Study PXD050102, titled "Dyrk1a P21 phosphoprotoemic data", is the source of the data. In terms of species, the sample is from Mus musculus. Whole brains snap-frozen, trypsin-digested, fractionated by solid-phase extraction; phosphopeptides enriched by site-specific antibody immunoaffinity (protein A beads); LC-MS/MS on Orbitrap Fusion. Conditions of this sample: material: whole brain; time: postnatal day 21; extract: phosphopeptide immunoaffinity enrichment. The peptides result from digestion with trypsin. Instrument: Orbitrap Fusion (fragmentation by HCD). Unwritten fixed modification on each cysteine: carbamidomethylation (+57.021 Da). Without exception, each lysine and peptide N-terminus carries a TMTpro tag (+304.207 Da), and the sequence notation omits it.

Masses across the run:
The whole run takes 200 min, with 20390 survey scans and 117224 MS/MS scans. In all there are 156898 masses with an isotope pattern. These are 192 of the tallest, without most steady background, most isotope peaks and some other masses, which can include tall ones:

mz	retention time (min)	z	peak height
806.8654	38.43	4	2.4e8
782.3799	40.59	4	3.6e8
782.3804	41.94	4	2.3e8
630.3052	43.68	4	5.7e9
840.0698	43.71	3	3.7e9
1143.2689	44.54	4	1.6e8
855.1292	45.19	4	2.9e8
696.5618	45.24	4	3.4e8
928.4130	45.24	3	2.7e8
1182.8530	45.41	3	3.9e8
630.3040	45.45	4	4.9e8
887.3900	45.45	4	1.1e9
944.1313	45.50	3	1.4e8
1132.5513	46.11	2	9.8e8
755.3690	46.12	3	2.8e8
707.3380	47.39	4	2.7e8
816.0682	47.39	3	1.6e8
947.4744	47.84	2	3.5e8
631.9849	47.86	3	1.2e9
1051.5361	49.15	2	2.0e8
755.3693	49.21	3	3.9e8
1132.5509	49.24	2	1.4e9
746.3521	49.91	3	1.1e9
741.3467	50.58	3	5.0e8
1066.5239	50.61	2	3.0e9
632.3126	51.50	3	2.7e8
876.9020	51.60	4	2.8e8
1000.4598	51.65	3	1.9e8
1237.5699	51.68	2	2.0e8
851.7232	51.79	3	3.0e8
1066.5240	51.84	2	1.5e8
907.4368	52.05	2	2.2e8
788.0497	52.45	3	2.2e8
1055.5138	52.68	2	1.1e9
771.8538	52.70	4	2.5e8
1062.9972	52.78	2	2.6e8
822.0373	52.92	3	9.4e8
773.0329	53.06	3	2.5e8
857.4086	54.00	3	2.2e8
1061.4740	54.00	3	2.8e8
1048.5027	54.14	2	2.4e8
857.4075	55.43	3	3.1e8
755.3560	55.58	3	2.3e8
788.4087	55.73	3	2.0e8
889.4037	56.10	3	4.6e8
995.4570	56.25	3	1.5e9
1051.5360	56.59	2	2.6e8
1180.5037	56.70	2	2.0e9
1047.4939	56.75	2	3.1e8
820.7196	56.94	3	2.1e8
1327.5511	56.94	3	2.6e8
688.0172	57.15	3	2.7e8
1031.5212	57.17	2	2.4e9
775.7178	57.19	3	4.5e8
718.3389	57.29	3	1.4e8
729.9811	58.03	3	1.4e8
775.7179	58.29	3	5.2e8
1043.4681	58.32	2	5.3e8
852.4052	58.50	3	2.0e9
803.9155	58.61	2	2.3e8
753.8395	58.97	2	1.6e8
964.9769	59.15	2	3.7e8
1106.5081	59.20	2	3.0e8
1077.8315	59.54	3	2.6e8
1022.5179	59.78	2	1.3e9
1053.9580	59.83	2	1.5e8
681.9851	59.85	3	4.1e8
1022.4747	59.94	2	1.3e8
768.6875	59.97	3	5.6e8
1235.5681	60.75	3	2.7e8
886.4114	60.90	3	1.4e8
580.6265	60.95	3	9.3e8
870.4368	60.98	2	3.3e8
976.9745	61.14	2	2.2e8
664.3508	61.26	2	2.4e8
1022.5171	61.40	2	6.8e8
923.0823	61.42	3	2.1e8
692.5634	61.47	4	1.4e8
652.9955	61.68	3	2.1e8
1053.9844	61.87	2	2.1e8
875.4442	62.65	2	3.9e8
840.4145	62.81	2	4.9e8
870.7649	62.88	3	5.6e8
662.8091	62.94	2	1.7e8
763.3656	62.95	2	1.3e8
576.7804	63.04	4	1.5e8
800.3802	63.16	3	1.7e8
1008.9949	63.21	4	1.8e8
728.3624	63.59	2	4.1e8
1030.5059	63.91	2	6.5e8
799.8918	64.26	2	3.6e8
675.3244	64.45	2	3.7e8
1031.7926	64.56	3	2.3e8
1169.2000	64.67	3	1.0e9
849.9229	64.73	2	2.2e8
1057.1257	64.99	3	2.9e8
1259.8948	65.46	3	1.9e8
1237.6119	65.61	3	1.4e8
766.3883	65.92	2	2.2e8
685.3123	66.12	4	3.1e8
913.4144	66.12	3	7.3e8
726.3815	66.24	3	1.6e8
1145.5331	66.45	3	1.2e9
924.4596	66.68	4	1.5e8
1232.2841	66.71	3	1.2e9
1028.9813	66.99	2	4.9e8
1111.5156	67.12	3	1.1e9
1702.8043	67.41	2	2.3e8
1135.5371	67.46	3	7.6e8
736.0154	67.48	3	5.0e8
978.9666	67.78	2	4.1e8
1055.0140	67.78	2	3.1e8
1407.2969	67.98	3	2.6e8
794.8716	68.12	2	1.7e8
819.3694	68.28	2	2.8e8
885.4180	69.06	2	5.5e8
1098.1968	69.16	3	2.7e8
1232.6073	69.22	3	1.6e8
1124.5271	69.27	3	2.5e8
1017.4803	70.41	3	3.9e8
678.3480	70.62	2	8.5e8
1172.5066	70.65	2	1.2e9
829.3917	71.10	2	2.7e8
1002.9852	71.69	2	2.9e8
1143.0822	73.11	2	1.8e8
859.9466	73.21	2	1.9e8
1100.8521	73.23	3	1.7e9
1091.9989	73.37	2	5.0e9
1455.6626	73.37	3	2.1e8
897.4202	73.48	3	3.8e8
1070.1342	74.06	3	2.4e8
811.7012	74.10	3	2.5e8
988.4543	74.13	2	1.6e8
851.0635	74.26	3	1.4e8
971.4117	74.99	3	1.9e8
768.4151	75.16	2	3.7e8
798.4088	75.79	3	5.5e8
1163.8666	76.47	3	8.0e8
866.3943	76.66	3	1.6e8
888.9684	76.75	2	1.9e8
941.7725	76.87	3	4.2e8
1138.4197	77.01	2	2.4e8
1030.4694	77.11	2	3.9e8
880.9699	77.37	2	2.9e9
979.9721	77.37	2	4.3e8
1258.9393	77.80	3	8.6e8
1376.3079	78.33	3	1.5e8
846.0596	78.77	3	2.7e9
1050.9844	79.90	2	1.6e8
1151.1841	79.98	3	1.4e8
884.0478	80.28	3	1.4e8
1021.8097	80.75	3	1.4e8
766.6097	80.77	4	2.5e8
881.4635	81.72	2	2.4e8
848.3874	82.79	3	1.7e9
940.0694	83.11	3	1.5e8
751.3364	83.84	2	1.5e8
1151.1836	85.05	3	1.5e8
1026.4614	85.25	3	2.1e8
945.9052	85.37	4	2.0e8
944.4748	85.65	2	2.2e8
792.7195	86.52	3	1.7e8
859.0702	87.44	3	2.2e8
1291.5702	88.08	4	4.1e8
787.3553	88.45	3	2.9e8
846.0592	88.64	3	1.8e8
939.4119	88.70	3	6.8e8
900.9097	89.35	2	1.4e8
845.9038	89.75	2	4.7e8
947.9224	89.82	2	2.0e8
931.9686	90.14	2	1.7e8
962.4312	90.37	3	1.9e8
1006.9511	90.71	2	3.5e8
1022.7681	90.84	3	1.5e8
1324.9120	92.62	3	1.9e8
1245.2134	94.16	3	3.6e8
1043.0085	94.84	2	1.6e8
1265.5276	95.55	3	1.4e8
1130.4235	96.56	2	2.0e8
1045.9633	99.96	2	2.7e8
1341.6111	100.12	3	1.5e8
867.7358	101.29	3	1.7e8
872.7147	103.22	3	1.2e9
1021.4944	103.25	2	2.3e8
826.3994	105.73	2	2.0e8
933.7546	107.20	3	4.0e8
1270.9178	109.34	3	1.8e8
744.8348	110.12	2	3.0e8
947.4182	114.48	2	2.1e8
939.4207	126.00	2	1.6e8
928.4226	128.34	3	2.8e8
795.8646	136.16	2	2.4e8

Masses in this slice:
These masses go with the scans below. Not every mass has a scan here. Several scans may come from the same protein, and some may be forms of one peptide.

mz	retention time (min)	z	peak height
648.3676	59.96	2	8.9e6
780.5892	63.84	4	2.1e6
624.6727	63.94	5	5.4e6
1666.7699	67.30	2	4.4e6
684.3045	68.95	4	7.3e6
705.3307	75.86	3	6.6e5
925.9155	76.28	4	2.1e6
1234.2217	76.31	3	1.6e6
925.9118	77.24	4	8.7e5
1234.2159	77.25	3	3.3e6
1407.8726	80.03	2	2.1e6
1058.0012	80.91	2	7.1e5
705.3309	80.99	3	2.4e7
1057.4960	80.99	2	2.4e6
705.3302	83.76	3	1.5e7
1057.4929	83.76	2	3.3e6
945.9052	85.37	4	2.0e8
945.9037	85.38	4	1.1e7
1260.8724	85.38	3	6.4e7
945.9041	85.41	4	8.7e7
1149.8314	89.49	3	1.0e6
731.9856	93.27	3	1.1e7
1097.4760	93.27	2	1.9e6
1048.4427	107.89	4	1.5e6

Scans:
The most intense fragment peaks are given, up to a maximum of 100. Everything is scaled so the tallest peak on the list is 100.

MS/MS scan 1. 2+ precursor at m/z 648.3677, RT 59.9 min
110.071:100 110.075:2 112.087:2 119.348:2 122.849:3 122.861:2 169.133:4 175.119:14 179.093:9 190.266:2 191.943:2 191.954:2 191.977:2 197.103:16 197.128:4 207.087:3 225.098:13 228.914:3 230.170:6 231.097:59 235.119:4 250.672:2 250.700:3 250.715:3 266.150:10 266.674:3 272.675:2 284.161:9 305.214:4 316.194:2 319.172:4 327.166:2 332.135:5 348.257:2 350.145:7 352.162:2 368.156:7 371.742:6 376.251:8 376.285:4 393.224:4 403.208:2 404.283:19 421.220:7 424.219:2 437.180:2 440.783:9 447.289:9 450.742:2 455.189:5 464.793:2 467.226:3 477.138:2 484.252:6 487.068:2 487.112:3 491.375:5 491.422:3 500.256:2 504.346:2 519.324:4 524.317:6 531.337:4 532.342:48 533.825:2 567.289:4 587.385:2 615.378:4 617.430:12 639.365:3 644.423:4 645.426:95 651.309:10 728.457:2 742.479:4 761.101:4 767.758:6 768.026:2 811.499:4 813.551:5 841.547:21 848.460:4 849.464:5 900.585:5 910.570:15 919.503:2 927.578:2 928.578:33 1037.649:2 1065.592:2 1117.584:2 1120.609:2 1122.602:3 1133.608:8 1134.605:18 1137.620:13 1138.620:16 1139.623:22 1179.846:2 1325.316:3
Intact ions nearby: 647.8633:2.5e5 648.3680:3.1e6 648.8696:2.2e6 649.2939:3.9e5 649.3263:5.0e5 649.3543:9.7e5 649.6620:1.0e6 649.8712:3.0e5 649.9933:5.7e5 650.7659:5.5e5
Interpretation: VQIPVSHPD
Estimated confidence: 99%
Protein: Tight junction protein 1 (Tjp1, P39447)
Ion assignments:
- 110.071: imm(H)
- 169.133: int(PV-CO)
- 197.103: int(SH-CO)
- 197.128: int(PV)
- 207.087: int(SH-H2O)
- 225.098: int(SH)
- 231.097: y2
- 235.119: int(HP)
- 266.150: int(PVS-H2O)
- 284.161: int(PVS)
- 305.214: whole tag
- 350.145: y3-H2O
- 368.156: y3
- 376.285: a1
- 404.283: b1
- 421.220: int(PVSH)
- 437.180: y4-H2O
- 455.189: y4
- 504.346: a2
- 524.317: b7-H2O++
- 532.342: b2
- 617.430: a3
- 639.365: p-H2O++
- 645.426: b3
- 651.309: y6
- 742.479: b4
- 813.551: a5
- 841.547: b5
- 900.585: a6
- 910.570: b6-H2O
- 928.578: b6

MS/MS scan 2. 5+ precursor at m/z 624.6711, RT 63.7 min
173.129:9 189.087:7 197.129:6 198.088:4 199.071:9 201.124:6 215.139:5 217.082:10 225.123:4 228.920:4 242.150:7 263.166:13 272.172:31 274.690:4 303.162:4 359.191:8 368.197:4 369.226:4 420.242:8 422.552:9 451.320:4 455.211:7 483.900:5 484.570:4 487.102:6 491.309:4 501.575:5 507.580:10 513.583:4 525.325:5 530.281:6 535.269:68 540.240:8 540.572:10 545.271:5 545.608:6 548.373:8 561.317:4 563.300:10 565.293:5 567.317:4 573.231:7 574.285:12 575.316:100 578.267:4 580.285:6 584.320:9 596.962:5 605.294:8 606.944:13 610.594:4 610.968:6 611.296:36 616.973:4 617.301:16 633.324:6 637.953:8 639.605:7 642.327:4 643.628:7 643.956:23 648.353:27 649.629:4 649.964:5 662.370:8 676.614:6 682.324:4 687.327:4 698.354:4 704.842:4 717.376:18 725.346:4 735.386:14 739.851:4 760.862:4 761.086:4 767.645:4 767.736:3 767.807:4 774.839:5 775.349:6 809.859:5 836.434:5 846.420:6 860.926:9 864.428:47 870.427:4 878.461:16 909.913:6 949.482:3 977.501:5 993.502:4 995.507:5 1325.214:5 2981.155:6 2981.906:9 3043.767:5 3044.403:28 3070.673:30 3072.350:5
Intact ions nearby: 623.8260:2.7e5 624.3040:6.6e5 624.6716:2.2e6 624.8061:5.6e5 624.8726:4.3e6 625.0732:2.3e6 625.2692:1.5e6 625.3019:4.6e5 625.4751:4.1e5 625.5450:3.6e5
Interpretation: DDISEIQS(ph)LAS(ph)DHSGRS(ph)HDRPPR
Estimated confidence: 70%
Other contenders: DDISEIQS(ph)LASDHS(ph)GRS(ph)HDRPPR (10%); DDISEIQSLAS(ph)DHS(ph)GRS(ph)HDRPPR (10%); DDISEIQS(ph)LAS(ph)DHS(ph)GRSHDRPPR (5%)
Protein: Tight junction protein 1 (Tjp1, P39447)
Ion assignments for the first candidate:
- 263.166: y4++
- 272.172: y2
- 369.226: y3
- 420.242: b1
- 525.325: y4
- 530.281: y9-H3PO4++
- 535.269: b2
- 642.327: y11-H3PO4++
- 648.353: b3
- 717.376: b4-H2O
- 735.386: b4
- 836.434: a5
- 846.420: b5-H2O
- 864.428: b5

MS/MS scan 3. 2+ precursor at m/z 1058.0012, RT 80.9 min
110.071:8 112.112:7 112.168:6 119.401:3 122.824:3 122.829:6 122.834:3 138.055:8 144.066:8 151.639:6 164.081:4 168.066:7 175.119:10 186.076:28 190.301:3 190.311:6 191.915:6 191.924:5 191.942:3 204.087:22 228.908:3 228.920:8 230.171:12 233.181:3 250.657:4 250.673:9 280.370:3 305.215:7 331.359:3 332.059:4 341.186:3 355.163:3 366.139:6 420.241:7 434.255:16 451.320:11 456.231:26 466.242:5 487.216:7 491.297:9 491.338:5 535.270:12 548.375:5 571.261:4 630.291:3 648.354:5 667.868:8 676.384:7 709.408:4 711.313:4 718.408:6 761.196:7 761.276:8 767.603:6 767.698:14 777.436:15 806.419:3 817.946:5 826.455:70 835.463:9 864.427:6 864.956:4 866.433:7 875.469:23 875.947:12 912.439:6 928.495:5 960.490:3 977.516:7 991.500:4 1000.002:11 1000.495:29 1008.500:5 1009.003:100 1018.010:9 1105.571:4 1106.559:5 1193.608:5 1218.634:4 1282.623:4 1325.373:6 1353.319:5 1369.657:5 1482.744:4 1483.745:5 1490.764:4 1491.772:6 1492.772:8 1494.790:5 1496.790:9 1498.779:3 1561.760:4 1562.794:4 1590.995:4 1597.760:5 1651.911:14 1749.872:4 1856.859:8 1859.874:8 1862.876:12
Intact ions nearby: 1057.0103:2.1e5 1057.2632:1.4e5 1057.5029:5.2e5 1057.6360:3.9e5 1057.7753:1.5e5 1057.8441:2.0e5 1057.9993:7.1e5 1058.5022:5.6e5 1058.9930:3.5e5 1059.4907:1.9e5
Interpretation: DDISEIQ(deam)S(ph)LASDHSGR
Estimated confidence: 70%
Other contenders: DDISEIQSLAS(ph)DHSGR via the M+1 peak (5%)
Protein: Tight junction protein 1 (Tjp1, P39447), if the peptide is right
Ion assignments for the first candidate:
- 110.071: imm(H)
- 175.119: y1
- 305.215: whole tag
- 420.241: b1
- 456.231: y4
- 535.270: b2
- 571.261: y5
- 648.354: b3
- 711.313: y7-H2O
- 864.427: b5
- 977.516: b6
- 1009.003: p-H3PO4++
- 1106.559: b7
- 1282.623: y12-H3PO4
- 1369.657: y13-H3PO4
- 1482.744: y14-H3PO4
- 1483.745: y14-H3PO4 13C
- 1561.760: b12-H3PO4
- 1597.760: y15-H3PO4

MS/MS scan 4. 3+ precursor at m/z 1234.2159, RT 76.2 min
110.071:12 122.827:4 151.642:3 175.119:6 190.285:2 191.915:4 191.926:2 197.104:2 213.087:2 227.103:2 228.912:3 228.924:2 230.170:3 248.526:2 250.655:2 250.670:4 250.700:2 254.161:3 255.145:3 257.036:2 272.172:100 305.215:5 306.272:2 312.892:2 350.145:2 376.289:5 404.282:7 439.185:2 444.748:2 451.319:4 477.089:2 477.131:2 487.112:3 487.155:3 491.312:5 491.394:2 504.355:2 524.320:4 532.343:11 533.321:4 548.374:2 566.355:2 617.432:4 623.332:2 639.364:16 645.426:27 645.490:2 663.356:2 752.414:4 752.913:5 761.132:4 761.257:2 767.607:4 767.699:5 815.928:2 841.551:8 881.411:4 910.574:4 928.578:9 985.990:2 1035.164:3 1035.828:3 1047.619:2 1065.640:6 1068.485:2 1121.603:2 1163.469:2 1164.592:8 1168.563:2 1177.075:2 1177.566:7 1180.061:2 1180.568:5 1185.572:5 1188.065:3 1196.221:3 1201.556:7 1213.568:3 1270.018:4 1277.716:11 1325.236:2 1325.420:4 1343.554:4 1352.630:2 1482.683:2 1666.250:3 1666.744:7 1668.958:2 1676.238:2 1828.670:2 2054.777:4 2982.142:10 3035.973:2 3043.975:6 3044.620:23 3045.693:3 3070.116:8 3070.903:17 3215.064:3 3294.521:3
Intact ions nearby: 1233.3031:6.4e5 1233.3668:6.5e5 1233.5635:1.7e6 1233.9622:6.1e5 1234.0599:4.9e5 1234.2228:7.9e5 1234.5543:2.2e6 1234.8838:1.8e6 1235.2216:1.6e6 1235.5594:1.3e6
Relative to scan 1, the neutral mass is about 2404.91 Da heavier. Shared peaks include scan 1's b1, b2, b3, b5 and b6.
Interpretation: VQIPVSHPDPEPVSDNEDDS(ph)YDEEVHDPR
Estimated confidence: 95%
Other contenders: VQIPVSHPDPEPVS(ph)DNEDDSYDEEVHDPR (5%)
Protein: Tight junction protein 1 (Tjp1, P39447)
Ion assignments for the first candidate:
- 110.071: imm(H)
- 175.119: y1
- 213.087: int(PD)
- 227.103: int(PE)
- 254.161: y2-H2O
- 255.145: y2-NH3
- 272.172: y2
- 305.215: whole tag
- 350.145: int(HPD)
- 376.289: a1
- 404.282: b1
- 439.185: int(PDPE)
- 504.355: a2
- 524.320: b7-H2O++
- 532.343: b2
- 533.321: b7++
- 617.432: a3
- 623.332: y5
- 639.364: b9++
- 645.426: b3
- 752.414: b11++
- 752.913: b11++ 13C
- 841.551: b5
- 881.411: y7
- 910.574: b6-H2O
- 928.578: b6
- 1047.619: b7-H2O
- 1065.640: b7
- 1163.469: y20-H3PO4++
- 1188.065: b19++
- 1201.556: p-H3PO4+++
- 1277.716: b9
- 1343.554: y11-H3PO4
- 1666.250: b27-H3PO4++
- 1666.744: b27-H3PO4++ 13C

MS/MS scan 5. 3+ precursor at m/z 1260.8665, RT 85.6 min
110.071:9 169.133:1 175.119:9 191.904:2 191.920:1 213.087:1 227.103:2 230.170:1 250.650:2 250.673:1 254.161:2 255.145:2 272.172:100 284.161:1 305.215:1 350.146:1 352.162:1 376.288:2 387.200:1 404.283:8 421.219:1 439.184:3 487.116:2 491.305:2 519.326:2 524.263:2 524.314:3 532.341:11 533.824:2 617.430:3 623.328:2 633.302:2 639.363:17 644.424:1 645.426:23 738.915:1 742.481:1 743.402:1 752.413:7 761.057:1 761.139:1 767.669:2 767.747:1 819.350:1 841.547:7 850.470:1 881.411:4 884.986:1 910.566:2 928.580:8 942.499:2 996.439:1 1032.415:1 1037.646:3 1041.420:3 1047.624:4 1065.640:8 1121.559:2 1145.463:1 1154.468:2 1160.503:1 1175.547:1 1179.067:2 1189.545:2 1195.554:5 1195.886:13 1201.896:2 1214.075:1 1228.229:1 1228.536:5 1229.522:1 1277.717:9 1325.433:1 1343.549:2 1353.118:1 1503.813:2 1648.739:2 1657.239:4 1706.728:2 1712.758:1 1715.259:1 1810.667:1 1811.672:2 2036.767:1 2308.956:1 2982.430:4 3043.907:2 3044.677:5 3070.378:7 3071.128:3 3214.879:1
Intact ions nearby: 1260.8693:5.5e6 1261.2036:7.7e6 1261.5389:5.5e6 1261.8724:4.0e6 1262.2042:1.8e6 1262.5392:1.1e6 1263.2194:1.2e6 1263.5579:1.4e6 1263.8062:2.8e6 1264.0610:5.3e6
Relative to scan 4, the neutral mass is about 79.95 Da heavier. Recurring here: that scan's b7, b9, b9++, b11++, y1, y2, y5 and y7.
Interpretation: VQIPVSHPDPEPVS(ph)DNEDDS(ph)YDEEVHDPR
Estimated confidence: 99%
Protein: Tight junction protein 1 (Tjp1, P39447)
Ion assignments:
- 110.071: imm(H)
- 175.119: y1
- 213.087: int(PD)
- 227.103: int(PE)
- 254.161: y2-H2O
- 255.145: y2-NH3
- 272.172: y2
- 284.161: int(PVS)
- 305.215: whole tag
- 350.146: int(HPD)
- 352.162: int(VHD)
- 376.288: a1
- 387.200: y3
- 404.283: b1
- 421.219: int(PVSH)
- 439.184: int(PDPE)
- 524.263: y4
- 524.314: b7-H2O++
- 532.341: b2
- 617.430: a3
- 623.328: y5
- 633.302: int(PVSHPD)
- 639.363: b9++
- 645.426: b3
- 742.481: b4
- 743.402: b11-H2O++
- 752.413: b11++
- 841.547: b5
- 850.470: b13++
- 881.411: y7
- 884.986: b14-H3PO4++
- 910.566: b6-H2O
- 928.580: b6
- 942.499: b15-H3PO4++
- 996.439: y8
- 1037.646: a7
- 1047.624: b7-H2O
- 1065.640: b7
- 1121.559: b18-H3PO4++
- 1179.067: b19-H3PO4++
- 1277.717: b9
- 1343.549: y11-H3PO4
- 1503.813: b11

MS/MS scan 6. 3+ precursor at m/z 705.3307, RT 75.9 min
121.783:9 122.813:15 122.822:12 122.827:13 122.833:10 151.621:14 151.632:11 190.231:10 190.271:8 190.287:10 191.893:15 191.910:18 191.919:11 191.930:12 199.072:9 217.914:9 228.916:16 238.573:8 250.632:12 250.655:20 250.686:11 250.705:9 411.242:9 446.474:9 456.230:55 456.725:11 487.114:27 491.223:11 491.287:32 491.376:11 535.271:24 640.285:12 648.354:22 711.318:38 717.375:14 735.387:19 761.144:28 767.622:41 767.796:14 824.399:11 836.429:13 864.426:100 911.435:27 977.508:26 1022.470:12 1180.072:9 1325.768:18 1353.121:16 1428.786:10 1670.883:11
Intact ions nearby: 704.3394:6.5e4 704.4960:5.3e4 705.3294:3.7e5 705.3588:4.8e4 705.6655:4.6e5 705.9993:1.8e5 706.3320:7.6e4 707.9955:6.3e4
Interpretation: DDISEIQSLAS(ph)DHSGR
Estimated confidence: 98%
Protein: Tight junction protein 1 (Tjp1, P39447)
Ion assignments:
- 456.230: y4
- 535.271: b2
- 640.285: y6-H3PO4
- 648.354: b3
- 711.318: y7-H3PO4
- 717.375: b4-H2O
- 735.387: b4
- 824.399: y8-H3PO4
- 836.429: a5
- 864.426: b5
- 911.435: y9-H3PO4
- 977.508: b6

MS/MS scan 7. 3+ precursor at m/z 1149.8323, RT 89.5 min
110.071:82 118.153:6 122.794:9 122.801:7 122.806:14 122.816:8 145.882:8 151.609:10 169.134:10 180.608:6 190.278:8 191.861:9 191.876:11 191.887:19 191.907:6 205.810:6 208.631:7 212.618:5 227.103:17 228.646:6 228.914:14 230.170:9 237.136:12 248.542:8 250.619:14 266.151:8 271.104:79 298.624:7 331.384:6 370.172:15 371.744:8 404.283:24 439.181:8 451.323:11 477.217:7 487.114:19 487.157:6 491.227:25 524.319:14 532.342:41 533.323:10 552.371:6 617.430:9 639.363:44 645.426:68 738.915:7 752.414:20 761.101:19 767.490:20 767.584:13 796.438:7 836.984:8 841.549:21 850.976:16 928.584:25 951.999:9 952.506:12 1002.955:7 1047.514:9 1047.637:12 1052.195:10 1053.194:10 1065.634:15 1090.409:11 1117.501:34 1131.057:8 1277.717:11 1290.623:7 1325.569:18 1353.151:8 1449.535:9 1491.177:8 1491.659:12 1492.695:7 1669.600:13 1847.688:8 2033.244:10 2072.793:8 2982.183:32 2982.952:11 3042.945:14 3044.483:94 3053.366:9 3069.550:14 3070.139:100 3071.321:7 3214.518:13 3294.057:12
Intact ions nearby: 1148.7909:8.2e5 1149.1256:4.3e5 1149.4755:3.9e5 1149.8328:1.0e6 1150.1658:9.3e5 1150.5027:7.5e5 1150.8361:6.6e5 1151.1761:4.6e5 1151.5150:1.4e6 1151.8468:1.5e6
Against scan 4, this peptide measures about 253.15 Da lighter. Recurring here: scan 4's b3, b5, b6, b7, b7++, b9, b9++ and b11++. Shifted by that mass: that scan's y5 to 370.172 (y3 here).
Interpretation: VQIPVSHPDPEPVSDNEDDS(ph)YDEEVHD
Estimated confidence: 65%
Other contenders: VQIPVSHPDPEPVS(ph)DNEDDSYDEEVHD (20%)
Protein: Tight junction protein 1 (Tjp1, P39447)
Ion assignments for the first candidate:
- 110.071: imm(H)
- 271.104: y2
- 370.172: y3
- 404.283: b1
- 439.181: int(PDPE)
- 524.319: b7-H2O++
- 532.342: b2
- 533.323: b7++
- 617.430: a3
- 639.363: b9++
- 645.426: b3
- 752.414: b11++
- 841.549: b5
- 928.584: b6
- 1047.637: b7-H2O
- 1065.634: b7
- 1277.717: b9
- 2072.793: y18-H3PO4

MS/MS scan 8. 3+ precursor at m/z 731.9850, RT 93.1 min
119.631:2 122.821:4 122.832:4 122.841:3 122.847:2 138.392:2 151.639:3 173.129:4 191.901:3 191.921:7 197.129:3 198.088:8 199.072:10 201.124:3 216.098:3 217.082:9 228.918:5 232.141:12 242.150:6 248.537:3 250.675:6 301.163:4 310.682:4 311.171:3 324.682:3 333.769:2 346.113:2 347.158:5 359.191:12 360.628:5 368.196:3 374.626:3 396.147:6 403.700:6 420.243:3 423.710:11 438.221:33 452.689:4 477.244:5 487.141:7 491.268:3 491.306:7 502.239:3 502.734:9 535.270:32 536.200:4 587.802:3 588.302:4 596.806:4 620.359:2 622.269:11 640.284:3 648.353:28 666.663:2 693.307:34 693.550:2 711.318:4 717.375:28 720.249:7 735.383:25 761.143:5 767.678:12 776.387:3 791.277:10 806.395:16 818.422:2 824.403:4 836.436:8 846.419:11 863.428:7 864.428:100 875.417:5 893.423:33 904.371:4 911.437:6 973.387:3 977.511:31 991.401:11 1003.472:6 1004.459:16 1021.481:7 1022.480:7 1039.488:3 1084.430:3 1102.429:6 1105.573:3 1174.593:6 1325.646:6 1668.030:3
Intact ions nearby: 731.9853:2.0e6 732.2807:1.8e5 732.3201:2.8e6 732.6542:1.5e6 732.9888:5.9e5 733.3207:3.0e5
Relative to scan 6, the neutral mass is about 79.96 Da heavier. The peaks in common include that scan's b2, b3, b4, b5 and b6. Moved by the same mass: that scan's y4 to 536.200.
Interpretation: DDISEIQSLAS(ph)DHS(ph)GR
Estimated confidence: 98%
Protein: Tight junction protein 1 (Tjp1, P39447)
Ion assignments:
- 173.129: int(IS-CO)
- 198.088: int(QS-H2O)
- 199.072: int(SE-H2O)
- 201.124: int(IS)
- 216.098: int(QS)
- 217.082: int(SE)
- 232.141: y2
- 242.150: int(IQ)
- 301.163: y3-H3PO4
- 360.628: y6-H3PO4++
- 396.147: y7-H3PO4++
- 420.243: b1
- 438.221: y4-H3PO4
- 452.689: y8-H3PO4++
- 535.270: b2
- 536.200: y4
- 620.359: a3
- 648.353: b3
- 717.375: b4-H2O
- 720.249: y6-H3PO4
- 735.383: b4
- 791.277: y7-H3PO4
- 836.436: a5
- 846.419: b5-H2O
- 864.428: b5
- 904.371: y8-H3PO4
- 973.387: b14-NH3++
- 977.511: b6
- 991.401: y9-H3PO4
- 1105.573: b7
- 1174.593: b8-H2O

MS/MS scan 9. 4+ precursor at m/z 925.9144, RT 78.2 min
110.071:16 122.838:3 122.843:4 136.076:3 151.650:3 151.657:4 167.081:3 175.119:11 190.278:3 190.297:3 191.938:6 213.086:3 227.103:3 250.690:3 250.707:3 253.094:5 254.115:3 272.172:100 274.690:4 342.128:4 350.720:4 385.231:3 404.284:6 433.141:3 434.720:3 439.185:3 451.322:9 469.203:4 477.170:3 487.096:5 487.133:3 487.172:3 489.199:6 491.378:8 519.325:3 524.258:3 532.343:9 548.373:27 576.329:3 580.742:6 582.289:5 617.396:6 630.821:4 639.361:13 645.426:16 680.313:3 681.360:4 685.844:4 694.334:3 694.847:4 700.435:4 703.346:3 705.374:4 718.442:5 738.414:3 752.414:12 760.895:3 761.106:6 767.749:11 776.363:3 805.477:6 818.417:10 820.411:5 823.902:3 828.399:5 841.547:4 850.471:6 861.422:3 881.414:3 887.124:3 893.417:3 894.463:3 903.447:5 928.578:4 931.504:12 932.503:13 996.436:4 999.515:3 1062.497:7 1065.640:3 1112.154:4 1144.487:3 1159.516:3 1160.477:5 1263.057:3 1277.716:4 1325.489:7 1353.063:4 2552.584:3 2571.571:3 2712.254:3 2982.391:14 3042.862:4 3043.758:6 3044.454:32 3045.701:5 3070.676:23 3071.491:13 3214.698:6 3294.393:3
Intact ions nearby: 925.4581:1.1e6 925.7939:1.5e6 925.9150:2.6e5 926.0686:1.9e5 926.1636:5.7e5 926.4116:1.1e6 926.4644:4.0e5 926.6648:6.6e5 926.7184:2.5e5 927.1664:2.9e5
Same neutral mass as scan 4, at another charge, but 2 min later. A modification may sit on another residue here, which would move the fragments between the two sites. Shared peaks include that scan's b6, b7, b9, b9++, b11++, y1, y2 and y7.
Interpretation: VQIPVSHPDPEPVS(ph)DNEDDSYDEEVHDPR
Estimated confidence: 70%
Other contenders: VQIPVSHPDPEPVSDNEDDS(ph)YDEEVHDPR (15%); VQIPVSHPDPEPVSDNEDDSY(ph)DEEVHDPR (15%)
Protein: Tight junction protein 1 (Tjp1, P39447)
Ion assignments for the first candidate:
- 110.071: imm(H)
- 136.076: imm(Y)
- 175.119: y1
- 272.172: y2
- 342.128: int(DPE)
- 404.284: b1
- 439.185: int(PDPE)
- 524.258: y4
- 532.343: b2
- 639.361: b9++
- 645.426: b3
- 752.414: b11++
- 841.547: b5
- 850.471: b13++
- 881.414: y7
- 928.578: b6
- 996.436: y8
- 999.515: b16-H3PO4++
- 1065.640: b7
- 1159.516: y9
- 1263.057: b20-NH3++
- 1277.716: b9

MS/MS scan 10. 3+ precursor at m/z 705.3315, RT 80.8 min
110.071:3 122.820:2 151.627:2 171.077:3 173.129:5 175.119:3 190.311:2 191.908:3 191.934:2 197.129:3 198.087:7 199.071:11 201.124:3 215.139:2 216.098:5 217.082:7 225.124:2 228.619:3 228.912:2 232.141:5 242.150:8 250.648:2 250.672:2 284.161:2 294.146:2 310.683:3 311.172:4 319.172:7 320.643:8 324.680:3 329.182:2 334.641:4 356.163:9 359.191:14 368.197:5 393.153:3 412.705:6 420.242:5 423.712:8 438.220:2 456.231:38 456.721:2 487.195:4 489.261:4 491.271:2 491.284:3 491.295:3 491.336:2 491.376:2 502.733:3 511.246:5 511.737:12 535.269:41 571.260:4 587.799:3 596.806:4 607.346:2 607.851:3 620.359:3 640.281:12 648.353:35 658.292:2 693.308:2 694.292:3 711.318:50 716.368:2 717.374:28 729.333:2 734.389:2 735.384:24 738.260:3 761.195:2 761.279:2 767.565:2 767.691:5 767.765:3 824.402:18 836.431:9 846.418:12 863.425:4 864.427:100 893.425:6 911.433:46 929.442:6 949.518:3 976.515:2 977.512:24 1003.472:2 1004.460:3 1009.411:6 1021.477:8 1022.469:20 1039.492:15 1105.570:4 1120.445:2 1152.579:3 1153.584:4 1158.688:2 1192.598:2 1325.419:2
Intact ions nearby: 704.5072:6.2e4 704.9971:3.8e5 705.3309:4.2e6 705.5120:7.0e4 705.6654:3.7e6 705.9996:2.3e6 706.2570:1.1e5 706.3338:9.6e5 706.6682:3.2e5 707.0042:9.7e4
Same precursor as scan 6, but 5 min later. Shared peaks include scan 6's b2, b3, b4, b5, b6 and y4.
Interpretation: DDISEIQSLAS(ph)DHSGR
Estimated confidence: 99%
Protein: Tight junction protein 1 (Tjp1, P39447)
Ion assignments:
- 110.071: imm(H)
- 173.129: int(IS-CO)
- 175.119: y1
- 198.087: int(QS-H2O)
- 199.071: int(SE-H2O)
- 201.124: int(IS)
- 216.098: int(QS)
- 217.082: int(SE)
- 228.619: y4++
- 232.141: y2
- 242.150: int(IQ)
- 311.172: int(IQS-H2O)
- 319.172: y3
- 320.643: y6-H3PO4++
- 329.182: int(IQS)
- 356.163: y7-H3PO4++
- 412.705: y8-H3PO4++
- 420.242: b1
- 438.220: y4-H2O
- 456.231: y4
- 535.269: b2
- 571.260: y5
- 620.359: a3
- 640.281: y6-H3PO4
- 648.353: b3
- 711.318: y7-H3PO4
- 717.374: b4-H2O
- 735.384: b4
- 738.260: y6
- 824.402: y8-H3PO4
- 836.431: a5
- 846.418: b5-H2O
- 864.427: b5
- 911.433: y9-H3PO4
- 949.518: a6
- 977.512: b6
- 1009.411: y9
- 1039.492: y10-H3PO4
- 1105.570: b7
- 1120.445: y10-NH3
- 1152.579: y11-H3PO4
- 1192.598: b8

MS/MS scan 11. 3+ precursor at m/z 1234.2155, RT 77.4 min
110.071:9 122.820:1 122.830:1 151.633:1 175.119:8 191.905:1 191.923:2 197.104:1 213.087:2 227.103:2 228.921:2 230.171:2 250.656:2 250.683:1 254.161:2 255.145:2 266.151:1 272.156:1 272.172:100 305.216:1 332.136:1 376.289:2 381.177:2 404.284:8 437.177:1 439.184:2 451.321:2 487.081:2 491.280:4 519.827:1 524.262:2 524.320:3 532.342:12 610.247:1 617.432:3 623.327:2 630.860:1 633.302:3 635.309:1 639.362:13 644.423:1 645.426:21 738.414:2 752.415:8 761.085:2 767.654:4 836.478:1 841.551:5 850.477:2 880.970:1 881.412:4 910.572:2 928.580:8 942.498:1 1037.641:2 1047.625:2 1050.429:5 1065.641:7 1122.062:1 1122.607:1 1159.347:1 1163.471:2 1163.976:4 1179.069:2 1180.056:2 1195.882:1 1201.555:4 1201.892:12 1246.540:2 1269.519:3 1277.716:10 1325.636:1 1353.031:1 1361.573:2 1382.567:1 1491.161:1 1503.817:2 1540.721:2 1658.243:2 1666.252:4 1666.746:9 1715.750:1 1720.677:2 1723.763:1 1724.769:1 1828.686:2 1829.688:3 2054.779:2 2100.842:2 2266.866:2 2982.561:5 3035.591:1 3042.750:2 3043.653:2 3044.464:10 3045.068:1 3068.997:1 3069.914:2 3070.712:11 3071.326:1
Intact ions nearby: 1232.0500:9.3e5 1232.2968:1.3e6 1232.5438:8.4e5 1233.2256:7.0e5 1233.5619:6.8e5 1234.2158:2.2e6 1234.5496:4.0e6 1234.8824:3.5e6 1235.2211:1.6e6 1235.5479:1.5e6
The same precursor as scan 4. A modification may sit on another residue here, which would move the fragments between the two sites. The peaks in common include scan 4's b7, b9, b9++, b11++, y1, y2, y5 and y7.
Interpretation: VQIPVSHPDPEPVS(ph)DNEDDSYDEEVHDPR
Estimated confidence: 99%
Protein: Tight junction protein 1 (Tjp1, P39447)
Ion assignments:
- 110.071: imm(H)
- 175.119: y1
- 213.087: int(PD)
- 227.103: int(PE)
- 254.161: y2-H2O
- 255.145: y2-NH3
- 272.172: y2
- 305.216: whole tag
- 376.289: a1
- 404.284: b1
- 437.177: int(SHPD)
- 439.184: int(PDPE)
- 524.262: y4
- 524.320: b7-H2O++
- 532.342: b2
- 617.432: a3
- 623.327: y5
- 633.302: int(PVSHPD)
- 635.309: int(PDPEPV)
- 639.362: b9++
- 645.426: b3
- 752.415: b11++
- 841.551: b5
- 850.477: b13++
- 881.412: y7
- 910.572: b6-H2O
- 928.580: b6
- 942.498: b15-H3PO4++
- 1037.641: a7
- 1047.625: b7-H2O
- 1050.429: y18-H3PO4++
- 1065.641: b7
- 1163.471: y20-H3PO4++
- 1163.976: y20-H3PO4++ 13C
- 1179.069: b19-H3PO4++
- 1201.555: p-H3PO4+++
- 1201.892: p-H3PO4+++ 13C
- 1246.540: y10
- 1269.519: y22-H3PO4++
- 1277.716: b9
- 1361.573: y11
- 1503.817: b11
- 1666.252: b27-H3PO4++
- 1666.746: b27-H3PO4++ 13C
- 3071.326: y27-H3PO4

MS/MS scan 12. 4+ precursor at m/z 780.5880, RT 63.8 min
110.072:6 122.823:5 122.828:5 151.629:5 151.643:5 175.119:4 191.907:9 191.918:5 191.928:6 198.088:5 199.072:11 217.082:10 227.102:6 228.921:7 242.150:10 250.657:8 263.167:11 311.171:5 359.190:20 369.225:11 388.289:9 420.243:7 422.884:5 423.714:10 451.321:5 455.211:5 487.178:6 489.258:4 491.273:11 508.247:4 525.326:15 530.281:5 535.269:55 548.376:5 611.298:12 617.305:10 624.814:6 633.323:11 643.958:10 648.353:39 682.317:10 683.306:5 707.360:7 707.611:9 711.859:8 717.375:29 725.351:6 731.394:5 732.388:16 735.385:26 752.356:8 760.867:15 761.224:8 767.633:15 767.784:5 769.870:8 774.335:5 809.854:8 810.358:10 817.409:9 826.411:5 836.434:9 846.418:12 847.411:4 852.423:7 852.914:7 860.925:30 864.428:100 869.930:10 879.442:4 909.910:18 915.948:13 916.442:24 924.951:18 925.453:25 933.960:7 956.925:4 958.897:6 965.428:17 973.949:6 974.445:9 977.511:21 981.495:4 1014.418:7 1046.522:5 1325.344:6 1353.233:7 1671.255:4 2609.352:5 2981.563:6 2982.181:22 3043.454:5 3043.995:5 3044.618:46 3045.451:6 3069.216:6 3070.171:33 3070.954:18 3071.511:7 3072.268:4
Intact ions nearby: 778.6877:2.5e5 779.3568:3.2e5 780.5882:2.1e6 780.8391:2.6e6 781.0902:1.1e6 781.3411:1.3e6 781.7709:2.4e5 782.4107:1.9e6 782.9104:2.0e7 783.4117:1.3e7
Interpretation: DDISEIQSLAS(ph)DHS(ph)GRS(ph)HDRPPR
Estimated confidence: 45%
Other contenders: DDISEIQS(ph)LASDHS(ph)GRS(ph)HDRPPR (45%); DDISEIQS(ph)LAS(ph)DHSGRS(ph)HDRPPR (5%)
Protein: Tight junction protein 1 (Tjp1, P39447)
Ion assignments for the first candidate:
- 110.072: imm(H)
- 175.119: y1
- 263.167: y4++
- 369.225: y3
- 420.243: b1
- 525.326: y4
- 530.281: y9-H3PO4++
- 535.269: b2
- 648.353: b3
- 682.317: y11-H3PO4++
- 717.375: b4-H2O
- 735.385: b4
- 836.434: a5
- 846.418: b5-H2O
- 864.428: b5
- 958.897: y16-H3PO4++
- 977.511: b6

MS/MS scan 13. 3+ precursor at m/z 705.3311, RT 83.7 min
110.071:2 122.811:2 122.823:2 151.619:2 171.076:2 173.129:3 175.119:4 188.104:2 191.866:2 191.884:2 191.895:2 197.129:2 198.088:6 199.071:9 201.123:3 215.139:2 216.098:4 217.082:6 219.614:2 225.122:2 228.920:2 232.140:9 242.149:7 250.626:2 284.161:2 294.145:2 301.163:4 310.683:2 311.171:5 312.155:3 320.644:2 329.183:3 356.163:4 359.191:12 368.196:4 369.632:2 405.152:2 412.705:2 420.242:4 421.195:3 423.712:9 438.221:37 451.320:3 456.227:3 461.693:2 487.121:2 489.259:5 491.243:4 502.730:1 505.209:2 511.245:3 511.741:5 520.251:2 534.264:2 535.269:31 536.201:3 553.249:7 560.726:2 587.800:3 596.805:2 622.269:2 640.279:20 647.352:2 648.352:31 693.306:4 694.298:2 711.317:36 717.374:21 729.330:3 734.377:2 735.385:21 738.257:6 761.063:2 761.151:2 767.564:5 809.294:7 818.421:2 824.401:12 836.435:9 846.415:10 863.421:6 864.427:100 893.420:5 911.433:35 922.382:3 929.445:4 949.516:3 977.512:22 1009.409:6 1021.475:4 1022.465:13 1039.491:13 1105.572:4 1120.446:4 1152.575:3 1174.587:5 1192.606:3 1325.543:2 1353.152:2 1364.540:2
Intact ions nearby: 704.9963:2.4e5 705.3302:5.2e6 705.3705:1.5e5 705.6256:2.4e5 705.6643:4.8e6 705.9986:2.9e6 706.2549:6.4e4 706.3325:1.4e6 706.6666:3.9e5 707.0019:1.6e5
The same precursor as scan 6, but 8 min later. A modification may sit on another residue here, which would move the fragments between the two sites. The peaks in common include that scan's b2, b3, b4, b5 and b6.
Interpretation: DDISEIQSLASDHS(ph)GR
Estimated confidence: 99%
Protein: Tight junction protein 1 (Tjp1, P39447)
Ion assignments:
- 110.071: imm(H)
- 173.129: int(IS-CO)
- 175.119: y1
- 188.104: int(QS-CO)
- 198.088: int(QS-H2O)
- 199.071: int(SE-H2O)
- 201.123: int(IS)
- 216.098: int(QS)
- 217.082: int(SE)
- 219.614: y4-H3PO4++
- 232.140: y2
- 242.149: int(IQ)
- 301.163: y3-H3PO4
- 311.171: int(IQS-H2O)
- 320.644: y6-H3PO4++
- 329.183: int(IQS)
- 356.163: y7-H3PO4++
- 359.191: int(SLAS)
- 369.632: y6++
- 405.152: y7++
- 412.705: y8-H3PO4++
- 420.242: b1
- 438.221: y4-H3PO4
- 461.693: y8++
- 505.209: y9++
- 520.251: y10-H3PO4++
- 535.269: b2
- 536.201: y4
- 553.249: y5-H3PO4
- 560.726: y10-NH3++
- 640.279: y6-H3PO4
- 648.352: b3
- 711.317: y7-H3PO4
- 717.374: b4-H2O
- 735.385: b4
- 738.257: y6
- 809.294: y7
- 824.401: y8-H3PO4
- 836.435: a5
- 846.415: b5-H2O
- 864.427: b5
- 911.433: y9-H3PO4
- 922.382: y8
- 949.516: a6
- 977.512: b6
- 1009.409: y9
- 1039.491: y10-H3PO4
- 1105.572: b7
- 1120.446: y10-NH3
- 1152.575: y11-H3PO4
- 1174.587: b8-H2O
- 1192.606: b8

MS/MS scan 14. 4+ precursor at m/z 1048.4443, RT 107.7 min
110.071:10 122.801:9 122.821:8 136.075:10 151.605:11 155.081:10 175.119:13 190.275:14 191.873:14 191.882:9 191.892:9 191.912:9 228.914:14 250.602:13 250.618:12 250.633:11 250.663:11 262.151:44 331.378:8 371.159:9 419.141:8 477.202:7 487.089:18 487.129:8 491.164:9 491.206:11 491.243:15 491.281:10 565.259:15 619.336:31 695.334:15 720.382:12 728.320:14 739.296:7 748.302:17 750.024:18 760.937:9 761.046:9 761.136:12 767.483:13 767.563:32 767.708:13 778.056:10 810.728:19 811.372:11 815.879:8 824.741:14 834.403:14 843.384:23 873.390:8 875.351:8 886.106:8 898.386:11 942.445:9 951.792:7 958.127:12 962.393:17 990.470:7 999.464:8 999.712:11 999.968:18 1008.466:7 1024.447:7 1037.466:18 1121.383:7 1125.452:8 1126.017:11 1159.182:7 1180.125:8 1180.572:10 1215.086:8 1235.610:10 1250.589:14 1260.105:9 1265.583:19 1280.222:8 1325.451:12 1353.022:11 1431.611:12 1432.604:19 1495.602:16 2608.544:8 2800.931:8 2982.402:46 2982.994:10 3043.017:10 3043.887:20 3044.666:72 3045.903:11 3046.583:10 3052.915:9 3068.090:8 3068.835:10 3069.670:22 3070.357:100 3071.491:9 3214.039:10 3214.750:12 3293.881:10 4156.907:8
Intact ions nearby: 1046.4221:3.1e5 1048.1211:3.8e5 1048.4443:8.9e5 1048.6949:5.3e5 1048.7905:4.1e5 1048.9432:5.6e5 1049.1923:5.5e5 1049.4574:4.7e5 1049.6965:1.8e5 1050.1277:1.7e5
Interpretation: ADGATSDDLDLHDDRLS(ph)YLS(ph)APGSEYSM(ox)YSTDSR
Estimated confidence: 75%
Other contenders: ADGATSDDLDLHDDRLS(ph)Y(ph)LSAPGSEYSM(ox)YSTDSR (5%); ADGATSDDLDLHDDRLSY(ph)LS(ph)APGSEYSM(ox)YSTDSR (5%)
Protein: Tight junction protein 1 (Tjp1, P39447)
Ion assignments for the first candidate:
- 110.071: imm(H)
- 136.075: imm(Y)
- 175.119: y1
- 262.151: y2
- 371.159: int(PGSE)
- 419.141: int(TSDD)
- 491.281: b2
- 565.259: y5
- 619.336: b4
- 720.382: b5
- 728.320: y6
- 739.296: y13-H2O++
- 748.302: y13++
- 815.879: b13++
- 873.390: b14++
- 875.351: y7
- 898.386: y8-CH4SO
- 942.445: b15-H2O++
- 962.393: y8
- 999.464: b16-NH3++
- 1037.466: b8
- 1125.452: y9
- 1180.572: b19-H3PO4++
- 1265.583: b10
- 1495.602: y13

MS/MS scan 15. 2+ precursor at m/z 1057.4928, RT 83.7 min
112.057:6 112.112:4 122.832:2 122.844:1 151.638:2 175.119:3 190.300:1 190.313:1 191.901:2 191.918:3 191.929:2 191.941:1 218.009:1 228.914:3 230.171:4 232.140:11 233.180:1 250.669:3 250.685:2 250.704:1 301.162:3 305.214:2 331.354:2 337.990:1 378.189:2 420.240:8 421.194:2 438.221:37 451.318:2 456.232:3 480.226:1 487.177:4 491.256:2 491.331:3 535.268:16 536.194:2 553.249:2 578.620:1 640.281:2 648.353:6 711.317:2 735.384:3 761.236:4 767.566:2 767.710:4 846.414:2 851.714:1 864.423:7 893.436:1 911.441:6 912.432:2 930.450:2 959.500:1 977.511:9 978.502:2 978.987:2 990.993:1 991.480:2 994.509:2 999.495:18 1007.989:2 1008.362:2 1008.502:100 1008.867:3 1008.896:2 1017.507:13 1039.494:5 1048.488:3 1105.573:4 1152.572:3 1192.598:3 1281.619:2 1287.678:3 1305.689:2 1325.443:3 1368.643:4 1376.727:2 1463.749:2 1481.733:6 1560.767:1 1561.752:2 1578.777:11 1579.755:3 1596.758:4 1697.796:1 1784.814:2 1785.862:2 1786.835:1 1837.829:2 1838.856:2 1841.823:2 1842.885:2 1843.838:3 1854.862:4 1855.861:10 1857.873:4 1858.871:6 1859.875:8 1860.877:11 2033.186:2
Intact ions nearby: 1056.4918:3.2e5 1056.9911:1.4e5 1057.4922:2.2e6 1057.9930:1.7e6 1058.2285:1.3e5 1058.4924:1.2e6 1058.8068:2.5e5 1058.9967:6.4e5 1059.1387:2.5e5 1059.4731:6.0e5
Same neutral mass as scan 13, at another charge and at about the same time. Shared peaks include scan 13's b4, b5, b6, b7, b8, y1, y2 and y4.
Interpretation: DDISEIQSLASDHS(ph)GR
Estimated confidence: 99%
Protein: Tight junction protein 1 (Tjp1, P39447)
Ion assignments:
- 175.119: y1
- 232.140: y2
- 301.162: y3-H3PO4
- 305.214: whole tag
- 420.240: b1
- 438.221: y4-H3PO4
- 535.268: b2
- 536.194: y4
- 553.249: y5-H3PO4
- 640.281: y6-H3PO4
- 648.353: b3
- 711.317: y7-H3PO4
- 735.384: b4
- 846.414: b5-H2O
- 864.423: b5
- 911.441: y9-H3PO4
- 959.500: b6-H2O
- 977.511: b6
- 1008.502: p-H3PO4++
- 1039.494: y10-H3PO4
- 1048.488: p-H2O++
- 1105.573: b7
- 1152.572: y11-H3PO4
- 1192.598: b8
- 1281.619: y12-H3PO4
- 1287.678: b9-H2O
- 1305.689: b9
- 1368.643: y13-H3PO4
- 1376.727: b10
- 1463.749: b11
- 1481.733: y14-H3PO4
- 1560.767: b12-H2O
- 1561.752: b12-NH3
- 1578.777: b12
- 1596.758: y15-H3PO4

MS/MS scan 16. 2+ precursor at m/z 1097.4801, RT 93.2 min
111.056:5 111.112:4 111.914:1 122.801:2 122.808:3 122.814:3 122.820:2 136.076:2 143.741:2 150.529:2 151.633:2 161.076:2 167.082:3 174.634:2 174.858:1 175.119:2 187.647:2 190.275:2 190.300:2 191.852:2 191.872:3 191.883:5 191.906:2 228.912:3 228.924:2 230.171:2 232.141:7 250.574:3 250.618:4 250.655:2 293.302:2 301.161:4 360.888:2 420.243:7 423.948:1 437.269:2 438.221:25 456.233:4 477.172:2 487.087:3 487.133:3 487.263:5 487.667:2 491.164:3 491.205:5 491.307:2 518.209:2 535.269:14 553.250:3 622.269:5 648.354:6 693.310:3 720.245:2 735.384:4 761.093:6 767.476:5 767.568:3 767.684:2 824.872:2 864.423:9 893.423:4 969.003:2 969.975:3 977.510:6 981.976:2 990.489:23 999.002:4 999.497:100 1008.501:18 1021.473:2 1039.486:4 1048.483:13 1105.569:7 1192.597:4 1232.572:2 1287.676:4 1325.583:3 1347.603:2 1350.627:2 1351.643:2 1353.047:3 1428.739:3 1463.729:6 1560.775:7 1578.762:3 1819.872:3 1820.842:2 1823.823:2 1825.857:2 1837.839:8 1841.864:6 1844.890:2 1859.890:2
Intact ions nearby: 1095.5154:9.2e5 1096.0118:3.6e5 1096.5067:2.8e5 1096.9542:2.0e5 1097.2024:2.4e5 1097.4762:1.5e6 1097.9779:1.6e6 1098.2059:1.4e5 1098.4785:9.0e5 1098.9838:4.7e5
Same neutral mass as scan 8, in a different charge state and at about the same time. The peaks in common include scan 8's b1, b2, b3, b4, b5, b6, b7 and y2.
Interpretation: DDISEIQSLAS(ph)DHS(ph)GR
Estimated confidence: 95%
Protein: Tight junction protein 1 (Tjp1, P39447)
Ion assignments:
- 175.119: y1
- 232.141: y2
- 301.161: y3-H3PO4
- 420.243: b1
- 438.221: y4-H3PO4
- 535.269: b2
- 553.250: y5-H3PO4
- 648.354: b3
- 720.245: y6-H3PO4
- 735.384: b4
- 864.423: b5
- 977.510: b6
- 1048.483: p-H3PO4++
- 1105.569: b7
- 1192.597: b8
- 1287.676: b9-H2O
- 1560.775: b12-H3PO4

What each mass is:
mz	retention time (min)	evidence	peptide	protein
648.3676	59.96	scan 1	VQIPVSHPD	Tjp1
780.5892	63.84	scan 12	DDISEIQSLAS(ph)DHS(ph)GRS(ph)HDRPPR (site uncertain)	Tjp1
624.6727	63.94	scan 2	DDISEIQS(ph)LAS(ph)DHSGRS(ph)HDRPPR (site uncertain)	Tjp1
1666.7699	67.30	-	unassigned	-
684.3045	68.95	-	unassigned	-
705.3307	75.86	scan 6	DDISEIQSLAS(ph)DHSGR	Tjp1
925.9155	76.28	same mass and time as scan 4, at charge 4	VQIPVSHPDPEPVSDNEDDS(ph)YDEEVHDPR (site uncertain)	Tjp1
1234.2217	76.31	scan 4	VQIPVSHPDPEPVSDNEDDS(ph)YDEEVHDPR (site uncertain)	Tjp1
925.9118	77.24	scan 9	VQIPVSHPDPEPVS(ph)DNEDDSYDEEVHDPR (site uncertain)	Tjp1
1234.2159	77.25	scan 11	VQIPVSHPDPEPVS(ph)DNEDDSYDEEVHDPR	Tjp1
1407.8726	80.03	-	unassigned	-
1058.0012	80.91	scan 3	DDISEIQ(deam)S(ph)LASDHSGR (uncertain)	Tjp1, if the peptide is right
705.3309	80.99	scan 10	DDISEIQSLAS(ph)DHSGR	Tjp1
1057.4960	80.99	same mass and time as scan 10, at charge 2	DDISEIQSLAS(ph)DHSGR	Tjp1
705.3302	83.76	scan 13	DDISEIQSLASDHS(ph)GR	Tjp1
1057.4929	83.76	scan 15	DDISEIQSLASDHS(ph)GR	Tjp1
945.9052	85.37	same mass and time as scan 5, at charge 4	VQIPVSHPDPEPVS(ph)DNEDDS(ph)YDEEVHDPR	Tjp1
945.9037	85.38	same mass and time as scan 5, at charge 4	VQIPVSHPDPEPVS(ph)DNEDDS(ph)YDEEVHDPR	Tjp1
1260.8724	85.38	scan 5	VQIPVSHPDPEPVS(ph)DNEDDS(ph)YDEEVHDPR	Tjp1
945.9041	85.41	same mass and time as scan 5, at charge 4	VQIPVSHPDPEPVS(ph)DNEDDS(ph)YDEEVHDPR	Tjp1
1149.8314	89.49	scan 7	VQIPVSHPDPEPVSDNEDDS(ph)YDEEVHD (site uncertain)	Tjp1
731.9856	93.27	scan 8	DDISEIQSLAS(ph)DHS(ph)GR	Tjp1
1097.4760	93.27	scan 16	DDISEIQSLAS(ph)DHS(ph)GR	Tjp1
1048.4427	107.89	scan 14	ADGATSDDLDLHDDRLS(ph)YLS(ph)APGSEYSM(ox)YSTDSR (site uncertain)	Tjp1

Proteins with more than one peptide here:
- Scans 1, 2, 4, 5, 6, 7, 8, 9, 10, 11, 12, 13, 14, 15 and 16: 6 peptides of Tight junction protein 1 (Tjp1, P39447). These scans cover residues 112-140, 287-309 and 805-838 of its 1745 residues. Scan 3 may belong here too.